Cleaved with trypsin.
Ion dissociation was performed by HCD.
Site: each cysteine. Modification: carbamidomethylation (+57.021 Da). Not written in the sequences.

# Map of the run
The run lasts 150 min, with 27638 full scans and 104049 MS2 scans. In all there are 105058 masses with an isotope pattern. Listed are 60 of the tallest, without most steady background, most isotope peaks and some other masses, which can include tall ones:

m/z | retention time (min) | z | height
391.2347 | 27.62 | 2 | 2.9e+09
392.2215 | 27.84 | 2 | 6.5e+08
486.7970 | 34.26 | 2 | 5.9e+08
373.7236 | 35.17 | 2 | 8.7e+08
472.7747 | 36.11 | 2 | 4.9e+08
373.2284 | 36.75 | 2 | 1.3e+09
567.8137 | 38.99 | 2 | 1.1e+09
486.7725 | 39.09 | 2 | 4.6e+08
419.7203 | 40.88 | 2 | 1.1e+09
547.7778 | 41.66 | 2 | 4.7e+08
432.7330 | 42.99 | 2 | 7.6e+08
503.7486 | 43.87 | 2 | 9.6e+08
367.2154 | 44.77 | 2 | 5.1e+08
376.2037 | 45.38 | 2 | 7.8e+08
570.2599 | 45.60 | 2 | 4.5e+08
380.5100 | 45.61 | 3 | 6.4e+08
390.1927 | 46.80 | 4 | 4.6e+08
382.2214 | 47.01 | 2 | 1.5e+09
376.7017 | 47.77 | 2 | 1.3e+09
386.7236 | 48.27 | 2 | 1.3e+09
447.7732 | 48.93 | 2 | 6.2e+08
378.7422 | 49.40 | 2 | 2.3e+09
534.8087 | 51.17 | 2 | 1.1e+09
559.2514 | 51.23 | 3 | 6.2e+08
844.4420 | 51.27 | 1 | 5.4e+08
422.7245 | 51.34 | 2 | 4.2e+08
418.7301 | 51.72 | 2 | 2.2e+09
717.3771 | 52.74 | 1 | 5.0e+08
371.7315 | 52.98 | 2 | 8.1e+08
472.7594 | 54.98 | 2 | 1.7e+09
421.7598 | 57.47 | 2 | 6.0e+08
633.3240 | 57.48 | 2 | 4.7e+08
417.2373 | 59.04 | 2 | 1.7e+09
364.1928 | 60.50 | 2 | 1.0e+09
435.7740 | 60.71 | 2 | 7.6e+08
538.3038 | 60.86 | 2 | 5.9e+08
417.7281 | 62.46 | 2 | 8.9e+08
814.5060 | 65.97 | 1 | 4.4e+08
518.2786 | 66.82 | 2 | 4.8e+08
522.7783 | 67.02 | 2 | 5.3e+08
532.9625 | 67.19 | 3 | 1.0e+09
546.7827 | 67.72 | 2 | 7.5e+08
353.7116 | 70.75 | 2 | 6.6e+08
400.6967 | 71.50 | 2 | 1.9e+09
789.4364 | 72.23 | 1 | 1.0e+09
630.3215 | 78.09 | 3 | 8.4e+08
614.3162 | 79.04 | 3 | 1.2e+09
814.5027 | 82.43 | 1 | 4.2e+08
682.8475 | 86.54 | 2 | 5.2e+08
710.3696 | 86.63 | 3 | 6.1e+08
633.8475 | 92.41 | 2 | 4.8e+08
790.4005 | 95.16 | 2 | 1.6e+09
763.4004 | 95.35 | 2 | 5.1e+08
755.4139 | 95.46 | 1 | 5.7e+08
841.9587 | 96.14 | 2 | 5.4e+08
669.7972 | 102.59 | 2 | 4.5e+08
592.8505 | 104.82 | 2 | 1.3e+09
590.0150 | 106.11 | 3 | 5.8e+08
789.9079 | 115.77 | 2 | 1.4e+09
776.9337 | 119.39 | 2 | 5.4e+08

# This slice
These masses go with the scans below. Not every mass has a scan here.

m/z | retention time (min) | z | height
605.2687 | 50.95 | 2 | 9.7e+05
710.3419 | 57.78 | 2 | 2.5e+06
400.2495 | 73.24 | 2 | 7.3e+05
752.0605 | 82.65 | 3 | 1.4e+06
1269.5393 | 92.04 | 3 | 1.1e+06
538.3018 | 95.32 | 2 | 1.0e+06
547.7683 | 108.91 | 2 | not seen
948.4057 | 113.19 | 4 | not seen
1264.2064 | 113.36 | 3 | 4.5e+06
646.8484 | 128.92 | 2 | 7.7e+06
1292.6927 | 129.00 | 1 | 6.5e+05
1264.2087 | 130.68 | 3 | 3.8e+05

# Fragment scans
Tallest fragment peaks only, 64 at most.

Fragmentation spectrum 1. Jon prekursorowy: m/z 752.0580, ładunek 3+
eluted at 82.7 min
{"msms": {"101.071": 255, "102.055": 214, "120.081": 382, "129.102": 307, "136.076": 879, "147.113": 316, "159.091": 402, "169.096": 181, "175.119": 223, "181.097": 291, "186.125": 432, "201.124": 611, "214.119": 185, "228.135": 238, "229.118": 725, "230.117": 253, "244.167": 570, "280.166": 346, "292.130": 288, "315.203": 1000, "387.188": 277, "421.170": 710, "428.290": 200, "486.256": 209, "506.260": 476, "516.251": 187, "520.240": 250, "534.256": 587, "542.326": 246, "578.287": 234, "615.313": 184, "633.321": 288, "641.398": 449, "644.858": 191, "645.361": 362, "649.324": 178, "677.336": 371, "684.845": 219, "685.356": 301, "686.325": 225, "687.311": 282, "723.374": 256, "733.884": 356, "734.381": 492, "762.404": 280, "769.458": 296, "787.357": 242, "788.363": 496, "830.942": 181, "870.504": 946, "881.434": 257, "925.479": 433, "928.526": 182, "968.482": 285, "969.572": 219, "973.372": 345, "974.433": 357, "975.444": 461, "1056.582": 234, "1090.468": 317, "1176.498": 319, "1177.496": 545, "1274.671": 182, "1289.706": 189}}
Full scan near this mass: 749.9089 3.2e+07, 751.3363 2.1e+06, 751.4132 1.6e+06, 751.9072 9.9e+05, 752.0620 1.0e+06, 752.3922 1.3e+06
Peak annotations: 101.071: imm Q | 102.055: imm E | 129.102: y1-H2O | 136.076: imm Y | 147.113: y1 | 201.124: y2-NH3 | 315.203: y3 | 428.290: y4 | 542.326: y5 | 641.398: y6 | 649.324: b6 | 769.458: y7 | 870.504: y8 | 925.479: b8 | 969.572: y9
Peptide candidates: {"ALPHETLYSGSEVTQVNLPAK": 0.99}

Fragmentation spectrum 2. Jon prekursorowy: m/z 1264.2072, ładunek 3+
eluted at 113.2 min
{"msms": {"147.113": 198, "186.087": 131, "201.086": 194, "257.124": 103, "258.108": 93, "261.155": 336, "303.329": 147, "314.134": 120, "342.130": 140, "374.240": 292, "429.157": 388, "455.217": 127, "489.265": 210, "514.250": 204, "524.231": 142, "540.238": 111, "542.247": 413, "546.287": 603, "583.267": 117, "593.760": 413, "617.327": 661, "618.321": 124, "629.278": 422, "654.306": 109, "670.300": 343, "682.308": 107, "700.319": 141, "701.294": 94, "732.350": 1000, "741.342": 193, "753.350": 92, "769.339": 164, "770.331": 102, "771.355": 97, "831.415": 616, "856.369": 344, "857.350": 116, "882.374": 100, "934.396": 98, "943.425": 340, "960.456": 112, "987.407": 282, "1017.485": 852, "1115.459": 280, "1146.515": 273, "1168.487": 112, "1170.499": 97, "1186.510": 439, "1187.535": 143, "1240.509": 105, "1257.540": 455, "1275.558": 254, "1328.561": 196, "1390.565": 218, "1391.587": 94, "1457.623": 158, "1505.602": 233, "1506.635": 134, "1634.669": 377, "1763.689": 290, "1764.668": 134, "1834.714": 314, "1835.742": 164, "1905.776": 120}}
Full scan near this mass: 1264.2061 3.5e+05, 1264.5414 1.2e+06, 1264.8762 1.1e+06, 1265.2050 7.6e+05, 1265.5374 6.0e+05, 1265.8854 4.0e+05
Peak annotations: 147.113: y1 | 186.087: internal NA | 201.086: internal AE | 257.124: internal NAA | 258.108: internal AEG | 261.155: y2 | 314.134: b3 | 342.130: internal PED | 374.240: y3 | 429.157: b4 | 489.265: y4 | 514.250: a5 | 524.231: b5-H2O | 542.247: b5 | 546.287: y5 | 583.267: internal PEDIQ | 617.327: y6 | 629.278: y12-H2O^2 | 654.306: internal PEDIQA | 670.300: b6 | 732.350: y7 | 741.342: b7 | 831.415: y8 | 856.369: b8 | 882.374: y16^2 | 943.425: y9-NH3 | 960.456: y9 | 987.407: b9 | 1017.485: y10 | 1115.459: b10 | 1146.515: y11 | 1168.487: b11-H2O | 1186.510: b11 | 1240.509: b12-NH3 | 1257.540: b12 | 1275.558: y12 | 1328.561: b13 | 1457.623: b14 | 1505.602: y14 | 1634.669: y15 | 1763.689: y16 | 1834.714: y17 | 1905.776: y18
Peptide candidates: {"SPEDIQADMQAAAEGSVNAAAEEDDEEGEVDAGDLNK": 0.99}

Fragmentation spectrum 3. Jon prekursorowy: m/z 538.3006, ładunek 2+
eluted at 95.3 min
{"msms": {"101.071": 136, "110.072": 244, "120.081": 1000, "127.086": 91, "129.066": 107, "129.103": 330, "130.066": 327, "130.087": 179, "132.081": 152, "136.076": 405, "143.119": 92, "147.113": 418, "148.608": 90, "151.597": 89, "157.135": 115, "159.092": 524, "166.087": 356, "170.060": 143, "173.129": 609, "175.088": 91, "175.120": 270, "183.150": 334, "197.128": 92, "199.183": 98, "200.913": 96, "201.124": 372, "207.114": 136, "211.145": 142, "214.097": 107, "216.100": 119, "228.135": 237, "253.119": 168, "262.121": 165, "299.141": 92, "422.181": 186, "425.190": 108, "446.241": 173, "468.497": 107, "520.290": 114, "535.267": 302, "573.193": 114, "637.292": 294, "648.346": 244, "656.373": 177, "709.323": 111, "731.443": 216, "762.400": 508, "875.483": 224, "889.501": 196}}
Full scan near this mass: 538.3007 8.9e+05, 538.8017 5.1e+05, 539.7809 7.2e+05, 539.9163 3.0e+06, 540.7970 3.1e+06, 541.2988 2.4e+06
Peak annotations: 173.129: a2 | 175.120: y1 | 201.124: b2 | 422.181: y3 | 535.267: y4 | 648.346: y5 | 762.400: y6 | 875.483: y7
Peptide candidates: {"SIINLLSCR": 0.99}

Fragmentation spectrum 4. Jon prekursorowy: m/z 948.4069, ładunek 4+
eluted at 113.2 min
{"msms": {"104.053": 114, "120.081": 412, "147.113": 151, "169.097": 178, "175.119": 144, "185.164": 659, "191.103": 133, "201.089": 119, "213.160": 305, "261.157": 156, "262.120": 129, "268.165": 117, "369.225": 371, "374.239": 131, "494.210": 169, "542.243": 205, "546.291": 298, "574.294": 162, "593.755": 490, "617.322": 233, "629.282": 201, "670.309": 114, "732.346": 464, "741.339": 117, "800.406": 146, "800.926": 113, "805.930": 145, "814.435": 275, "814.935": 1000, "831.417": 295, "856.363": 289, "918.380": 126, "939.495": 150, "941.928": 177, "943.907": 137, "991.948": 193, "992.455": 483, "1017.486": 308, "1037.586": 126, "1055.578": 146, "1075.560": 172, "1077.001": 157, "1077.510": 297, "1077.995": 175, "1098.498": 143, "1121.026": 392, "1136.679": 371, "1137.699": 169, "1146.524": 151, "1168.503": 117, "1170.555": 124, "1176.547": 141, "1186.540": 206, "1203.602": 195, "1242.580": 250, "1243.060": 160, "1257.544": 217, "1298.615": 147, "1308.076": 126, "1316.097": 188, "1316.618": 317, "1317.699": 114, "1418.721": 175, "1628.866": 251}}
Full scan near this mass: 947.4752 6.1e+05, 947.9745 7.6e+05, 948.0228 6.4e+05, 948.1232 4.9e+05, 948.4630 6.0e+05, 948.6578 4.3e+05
Same neutral mass as scan 2, in a different charge state and at about the same time. Shared peaks include scan 2's y2, y3, y5, y6, y7, y8, y10 and y11.
Peak annotations: 104.053: imm M | 147.113: y1 | 261.157: y2 | 374.239: y3 | 542.243: b5 | 546.291: y5 | 617.322: y6 | 629.282: y12-H2O^2 | 670.309: b6 | 732.346: y7 | 741.339: b7 | 831.417: y8 | 856.363: b8 | 943.907: p-H2O^4 | 1017.486: y10 | 1146.524: y11 | 1168.503: b11-H2O | 1257.544: b12
Peptide candidates: {"SPEDIQADMQAAAEGSVNAAAEEDDEEGEVDAGDLNK": 0.90}

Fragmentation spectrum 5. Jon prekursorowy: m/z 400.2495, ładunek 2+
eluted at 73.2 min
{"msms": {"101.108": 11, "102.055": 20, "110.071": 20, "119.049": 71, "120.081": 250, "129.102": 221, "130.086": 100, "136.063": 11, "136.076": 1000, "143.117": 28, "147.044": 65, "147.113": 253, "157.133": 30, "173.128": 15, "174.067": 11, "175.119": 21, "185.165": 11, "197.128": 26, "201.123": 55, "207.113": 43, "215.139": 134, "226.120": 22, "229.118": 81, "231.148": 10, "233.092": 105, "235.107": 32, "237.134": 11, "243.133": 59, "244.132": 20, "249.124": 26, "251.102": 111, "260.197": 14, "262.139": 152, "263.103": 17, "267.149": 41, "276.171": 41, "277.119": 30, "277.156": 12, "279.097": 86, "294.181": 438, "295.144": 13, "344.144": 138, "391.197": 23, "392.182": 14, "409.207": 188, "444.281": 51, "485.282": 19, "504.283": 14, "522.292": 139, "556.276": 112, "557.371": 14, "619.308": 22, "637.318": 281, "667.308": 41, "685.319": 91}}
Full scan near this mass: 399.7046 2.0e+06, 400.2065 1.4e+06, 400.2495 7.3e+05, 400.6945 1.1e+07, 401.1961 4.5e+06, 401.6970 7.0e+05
Peak annotations: 101.108: imm K | 102.055: a1 | 129.102: y1-H2O | 130.086: y1-NH3 | 147.113: y1 | 215.139: a2 | 243.133: b2 | 260.197: y2 | 444.281: y4 | 522.292: b5-H2O | 557.371: y5
Peptide candidates: {"ELLPSIK": 0.30, "ELIPSLK": 0.30, "EIIPSLK": 0.30}
Mass alone cannot separate the I and L versions.

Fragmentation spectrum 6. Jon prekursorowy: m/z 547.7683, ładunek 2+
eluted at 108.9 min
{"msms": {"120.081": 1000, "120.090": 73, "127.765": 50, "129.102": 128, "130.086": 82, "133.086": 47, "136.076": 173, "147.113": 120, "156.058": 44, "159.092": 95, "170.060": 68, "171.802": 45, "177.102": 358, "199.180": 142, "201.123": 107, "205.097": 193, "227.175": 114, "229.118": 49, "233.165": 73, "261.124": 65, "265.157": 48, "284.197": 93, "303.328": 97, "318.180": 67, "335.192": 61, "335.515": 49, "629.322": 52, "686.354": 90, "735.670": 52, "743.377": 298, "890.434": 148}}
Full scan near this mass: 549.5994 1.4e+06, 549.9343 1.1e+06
Peak annotations: 120.081: imm F | 129.102: y1-H2O | 130.086: y1-NH3 | 147.113: y1 | 177.102: a2 | 205.097: b2 | 335.192: y3 | 629.322: y5 | 686.354: y6 | 743.377: y7 | 890.434: y8
Peptide candidates: {"GFFGGFFSTK": 0.99}

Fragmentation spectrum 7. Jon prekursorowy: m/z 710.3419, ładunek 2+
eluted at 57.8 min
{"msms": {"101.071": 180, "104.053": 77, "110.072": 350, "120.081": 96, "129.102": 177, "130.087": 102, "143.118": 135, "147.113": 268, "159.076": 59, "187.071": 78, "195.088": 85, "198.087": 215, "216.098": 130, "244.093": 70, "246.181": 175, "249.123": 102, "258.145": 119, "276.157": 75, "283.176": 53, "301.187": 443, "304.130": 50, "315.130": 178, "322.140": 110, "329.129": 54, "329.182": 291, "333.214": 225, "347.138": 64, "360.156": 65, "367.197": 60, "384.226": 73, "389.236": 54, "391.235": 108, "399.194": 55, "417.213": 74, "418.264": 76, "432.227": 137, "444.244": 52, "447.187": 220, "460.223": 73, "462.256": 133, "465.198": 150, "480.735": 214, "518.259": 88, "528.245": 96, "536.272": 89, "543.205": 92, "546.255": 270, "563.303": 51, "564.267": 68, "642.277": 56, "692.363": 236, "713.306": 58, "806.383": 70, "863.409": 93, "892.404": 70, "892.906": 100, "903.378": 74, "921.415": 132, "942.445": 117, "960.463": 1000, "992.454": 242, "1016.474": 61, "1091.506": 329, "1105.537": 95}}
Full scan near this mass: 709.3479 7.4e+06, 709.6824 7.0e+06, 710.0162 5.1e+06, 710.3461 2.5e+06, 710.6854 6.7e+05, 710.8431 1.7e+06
Peak annotations: 104.053: imm M | 129.102: y1-H2O | 130.087: y1-NH3 | 147.113: y1 | 159.076: b2 | 198.087: b3-H2O | 216.098: b3 | 244.093: internal NE | 258.145: internal SGI | 301.187: y3-H2O | 329.182: b4 | 418.264: y4 | 432.227: a5 | 460.223: b5 | 480.735: y9^2 | 543.205: internal PSNED | 546.255: y10^2 | 642.277: internal PSNEDV | 863.409: y8 | 942.445: y9-H2O | 960.463: y9 | 1091.506: y10
Peptide candidates: {"ASGIMPSNEDVATK": 0.99}

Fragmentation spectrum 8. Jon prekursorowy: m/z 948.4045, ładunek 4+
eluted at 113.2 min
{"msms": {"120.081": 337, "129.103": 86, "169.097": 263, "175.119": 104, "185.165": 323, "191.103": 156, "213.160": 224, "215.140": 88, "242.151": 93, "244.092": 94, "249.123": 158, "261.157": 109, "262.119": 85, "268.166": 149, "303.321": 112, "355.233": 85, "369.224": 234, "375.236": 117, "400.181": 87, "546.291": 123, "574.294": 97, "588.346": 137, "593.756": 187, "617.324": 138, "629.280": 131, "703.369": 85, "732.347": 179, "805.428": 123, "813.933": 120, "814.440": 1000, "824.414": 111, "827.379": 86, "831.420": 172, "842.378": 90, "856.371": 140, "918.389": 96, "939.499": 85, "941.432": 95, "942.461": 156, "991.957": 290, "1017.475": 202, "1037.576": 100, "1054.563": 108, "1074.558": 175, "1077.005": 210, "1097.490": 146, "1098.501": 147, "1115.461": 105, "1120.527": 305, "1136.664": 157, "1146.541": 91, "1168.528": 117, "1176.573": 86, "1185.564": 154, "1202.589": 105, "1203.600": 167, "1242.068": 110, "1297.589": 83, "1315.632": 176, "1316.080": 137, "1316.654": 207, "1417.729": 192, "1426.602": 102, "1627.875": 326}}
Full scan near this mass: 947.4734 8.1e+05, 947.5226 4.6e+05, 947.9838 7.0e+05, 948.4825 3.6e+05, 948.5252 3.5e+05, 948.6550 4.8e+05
Same precursor as scan 4 and at about the same time. Shared peaks include scan 4's b8, y2, y5, y6, y7, y8, y10 and y11.
Peak annotations: 129.103: y1-H2O | 261.157: y2 | 546.291: y5 | 617.324: y6 | 629.280: y12-H2O^2 | 732.347: y7 | 831.420: y8 | 856.371: b8 | 942.461: y9-H2O | 1017.475: y10 | 1115.461: b10 | 1146.541: y11
Peptide candidates: {"SPEDIQADMQAAAEGSVNAAAEEDDEEGEVDAGDLNK": 0.90}
Further peaks fit a co-eluting peptide: APVPLTLEEQIDNVSLR/2 at m/z 947.52, with 169.097: b2 | 175.119: y1 | 268.166: b3 | 375.236: y3 | 588.346: y5 | 703.369: y6

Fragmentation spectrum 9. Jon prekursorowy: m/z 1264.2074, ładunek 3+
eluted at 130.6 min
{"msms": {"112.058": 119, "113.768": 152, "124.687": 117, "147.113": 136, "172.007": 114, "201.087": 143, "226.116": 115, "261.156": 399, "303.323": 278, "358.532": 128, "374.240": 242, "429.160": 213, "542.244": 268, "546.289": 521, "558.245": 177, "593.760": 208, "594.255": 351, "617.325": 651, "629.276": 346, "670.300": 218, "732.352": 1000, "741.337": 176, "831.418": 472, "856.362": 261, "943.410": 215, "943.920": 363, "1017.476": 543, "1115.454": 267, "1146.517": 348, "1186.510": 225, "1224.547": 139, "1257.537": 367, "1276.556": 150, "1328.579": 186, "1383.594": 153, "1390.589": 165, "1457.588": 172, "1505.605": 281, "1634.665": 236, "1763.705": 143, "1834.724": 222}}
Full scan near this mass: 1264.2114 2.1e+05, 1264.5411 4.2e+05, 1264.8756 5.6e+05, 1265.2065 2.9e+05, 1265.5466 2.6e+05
The same precursor as scan 2, but 17 min later. Shared peaks include that scan's y7, y8, y10, y11, y14, y15, y16 and y17.
Peak annotations: 147.113: y1 | 201.087: internal AE | 261.156: y2 | 374.240: y3 | 429.160: b4 | 542.244: b5 | 546.289: y5 | 617.325: y6 | 629.276: y12-H2O^2 | 670.300: b6 | 732.352: y7 | 741.337: b7 | 831.418: y8 | 856.362: b8 | 1017.476: y10 | 1115.454: b10 | 1146.517: y11 | 1186.510: b11 | 1257.537: b12 | 1328.579: b13 | 1390.589: y13 | 1505.605: y14 | 1634.665: y15 | 1763.705: y16 | 1834.724: y17
Peptide candidates: {"SPEDIQADMQAAAEGSVNAAAEEDDEEGEVDAGDLNK": 0.99}

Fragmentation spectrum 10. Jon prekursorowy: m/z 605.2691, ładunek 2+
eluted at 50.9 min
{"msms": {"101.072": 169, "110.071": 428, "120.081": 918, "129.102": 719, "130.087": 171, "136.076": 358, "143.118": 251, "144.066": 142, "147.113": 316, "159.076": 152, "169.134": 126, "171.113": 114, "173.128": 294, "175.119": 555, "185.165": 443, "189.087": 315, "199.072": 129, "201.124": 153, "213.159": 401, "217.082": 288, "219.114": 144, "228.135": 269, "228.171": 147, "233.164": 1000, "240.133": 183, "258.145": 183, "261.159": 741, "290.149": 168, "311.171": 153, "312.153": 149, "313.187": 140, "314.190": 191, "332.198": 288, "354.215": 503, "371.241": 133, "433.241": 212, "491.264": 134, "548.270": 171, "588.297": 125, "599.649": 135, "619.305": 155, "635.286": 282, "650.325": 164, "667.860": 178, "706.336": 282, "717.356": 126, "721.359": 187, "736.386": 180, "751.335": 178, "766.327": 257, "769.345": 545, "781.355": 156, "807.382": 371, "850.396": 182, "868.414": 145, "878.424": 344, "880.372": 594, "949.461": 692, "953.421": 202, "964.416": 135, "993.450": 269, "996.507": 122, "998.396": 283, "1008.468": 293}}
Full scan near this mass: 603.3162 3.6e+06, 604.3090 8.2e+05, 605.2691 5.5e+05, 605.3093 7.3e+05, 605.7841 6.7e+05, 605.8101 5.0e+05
Peak annotations: 129.102: y1-H2O | 130.087: y1-NH3 | 147.113: y1 | 189.087: a2 | 199.072: b2-H2O | 217.082: b2 | 258.145: y2-H2O | 312.153: b3-H2O | 635.286: y5 | 766.327: y6 | 880.372: y7 | 993.450: y8
Peptide candidates: {"DTINMTEEEK": 0.99}

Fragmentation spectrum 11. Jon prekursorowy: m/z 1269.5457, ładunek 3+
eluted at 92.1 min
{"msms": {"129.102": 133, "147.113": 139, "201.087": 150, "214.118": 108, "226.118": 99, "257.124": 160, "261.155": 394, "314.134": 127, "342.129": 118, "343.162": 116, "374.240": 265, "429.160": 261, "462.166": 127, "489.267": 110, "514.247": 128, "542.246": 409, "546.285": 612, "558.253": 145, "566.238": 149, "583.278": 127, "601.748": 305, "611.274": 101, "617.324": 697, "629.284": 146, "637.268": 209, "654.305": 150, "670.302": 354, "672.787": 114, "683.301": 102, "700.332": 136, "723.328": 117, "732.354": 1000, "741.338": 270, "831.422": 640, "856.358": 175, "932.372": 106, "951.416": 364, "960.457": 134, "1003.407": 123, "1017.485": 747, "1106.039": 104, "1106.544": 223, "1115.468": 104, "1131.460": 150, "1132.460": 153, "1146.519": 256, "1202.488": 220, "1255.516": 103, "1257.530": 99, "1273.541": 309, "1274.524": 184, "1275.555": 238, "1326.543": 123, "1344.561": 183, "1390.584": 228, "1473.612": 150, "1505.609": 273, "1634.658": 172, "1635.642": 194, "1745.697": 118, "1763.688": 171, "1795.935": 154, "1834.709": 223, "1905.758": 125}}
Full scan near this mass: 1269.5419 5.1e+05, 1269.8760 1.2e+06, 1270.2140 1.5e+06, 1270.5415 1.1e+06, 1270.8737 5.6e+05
Against scan 9, this peptide measures about 16.01 Da heavier. Shared peaks include scan 9's y7, y8, y10, y11, y13, y14, y15 and y16. Moved by the same mass: that scan's b10 to 1131.460, b12 to 1273.541.
Peak annotations: 129.102: y1-H2O | 147.113: y1 | 201.087: internal AE | 214.118: internal VN | 257.124: internal NAA | 261.155: y2 | 314.134: b3 | 342.129: internal PED | 343.162: internal DLN | 374.240: y3 | 429.160: b4 | 462.166: internal QADM(+15.99) | 489.267: y4 | 514.247: a5 | 542.246: b5 | 546.285: y5 | 617.324: y6 | 629.284: y12-H2O^2 | 654.305: internal PEDIQA | 670.302: b6 | 723.328: b7-H2O | 732.354: y7 | 741.338: b7 | 831.422: y8 | 856.358: b8 | 960.457: y9 | 1003.407: b9 | 1017.485: y10 | 1131.460: b10 | 1132.460: b10 M+1 | 1146.519: y11 | 1202.488: b11 | 1255.516: b12-H2O | 1273.541: b12 | 1275.555: y12 | 1326.543: b13-H2O | 1344.561: b13 | 1390.584: y13 | 1473.612: b14 | 1505.609: y14 | 1634.658: y15 | 1745.697: y16-H2O | 1763.688: y16 | 1905.758: y18
Peptide candidates: {"SPEDIQADM(+15.99)QAAAEGSVNAAAEEDDEEGEVDAGDLNK": 0.90}

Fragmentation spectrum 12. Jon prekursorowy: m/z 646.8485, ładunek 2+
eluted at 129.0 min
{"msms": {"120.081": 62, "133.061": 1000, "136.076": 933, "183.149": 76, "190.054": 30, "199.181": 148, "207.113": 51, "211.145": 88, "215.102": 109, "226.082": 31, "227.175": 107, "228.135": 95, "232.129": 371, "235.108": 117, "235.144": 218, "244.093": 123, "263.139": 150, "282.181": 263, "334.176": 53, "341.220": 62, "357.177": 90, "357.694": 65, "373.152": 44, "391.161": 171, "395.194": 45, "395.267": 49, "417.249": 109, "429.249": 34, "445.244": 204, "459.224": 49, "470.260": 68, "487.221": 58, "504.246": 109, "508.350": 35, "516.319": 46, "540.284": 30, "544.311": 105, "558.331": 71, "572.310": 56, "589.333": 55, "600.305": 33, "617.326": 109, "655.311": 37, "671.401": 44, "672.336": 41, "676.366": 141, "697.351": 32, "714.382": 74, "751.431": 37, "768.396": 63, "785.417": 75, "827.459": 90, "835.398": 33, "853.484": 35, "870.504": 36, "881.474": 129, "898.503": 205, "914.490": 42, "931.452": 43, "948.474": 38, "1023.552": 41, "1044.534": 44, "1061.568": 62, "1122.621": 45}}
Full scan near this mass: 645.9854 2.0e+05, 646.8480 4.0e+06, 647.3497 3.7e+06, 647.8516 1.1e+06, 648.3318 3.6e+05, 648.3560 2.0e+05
Peak annotations: 120.081: imm F | 133.061: y1 | 136.076: imm Y | 183.149: internal PL-CO | 199.181: a2 | 207.113: internal AY-CO | 211.145: internal PL | 215.102: y2-NH3 | 226.082: internal NE-H2O | 227.175: b2 | 228.135: internal LN | 232.129: y2 | 235.108: internal AY | 235.144: internal YV-CO | 244.093: internal NE | 263.139: internal YV | 282.181: internal PLA | 334.176: internal AYV | 341.220: b3 | 357.177: internal LNE | 373.152: internal NEF-H2O | 391.161: internal NEF | 395.194: y3 | 429.249: internal FPLA | 445.244: internal PLAY | 470.260: b4 | 504.246: internal LNEF | 544.311: internal PLAYV | 589.333: a5 | 600.305: b5-NH3 | 617.326: b5 | 676.366: y6 | 697.351: b6-NH3 | 714.382: b6 | 827.459: b7 | 870.504: a8 | 881.474: b8-NH3 | 898.503: b8 | 1044.534: b9-NH3 | 1061.568: b9
Peptide candidates: {"ILNEFPLAYVN": 0.99}

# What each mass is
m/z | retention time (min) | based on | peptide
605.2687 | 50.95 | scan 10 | DTINMTEEEK
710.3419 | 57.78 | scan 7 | ASGIMPSNEDVATK
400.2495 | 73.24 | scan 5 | ELLPSIK (I or L uncertain)
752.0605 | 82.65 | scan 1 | ALPHETLYSGSEVTQVNLPAK
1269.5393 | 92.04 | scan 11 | SPEDIQADM(+15.99)QAAAEGSVNAAAEEDDEEGEVDAGDLNK
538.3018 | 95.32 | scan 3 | SIINLLSCR
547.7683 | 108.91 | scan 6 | GFFGGFFSTK
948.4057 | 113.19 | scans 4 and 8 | SPEDIQADMQAAAEGSVNAAAEEDDEEGEVDAGDLNK
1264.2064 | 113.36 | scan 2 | SPEDIQADMQAAAEGSVNAAAEEDDEEGEVDAGDLNK
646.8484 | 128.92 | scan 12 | ILNEFPLAYVN
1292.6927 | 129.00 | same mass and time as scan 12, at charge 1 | ILNEFPLAYVN
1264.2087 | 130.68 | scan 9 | SPEDIQADMQAAAEGSVNAAAEEDDEEGEVDAGDLNK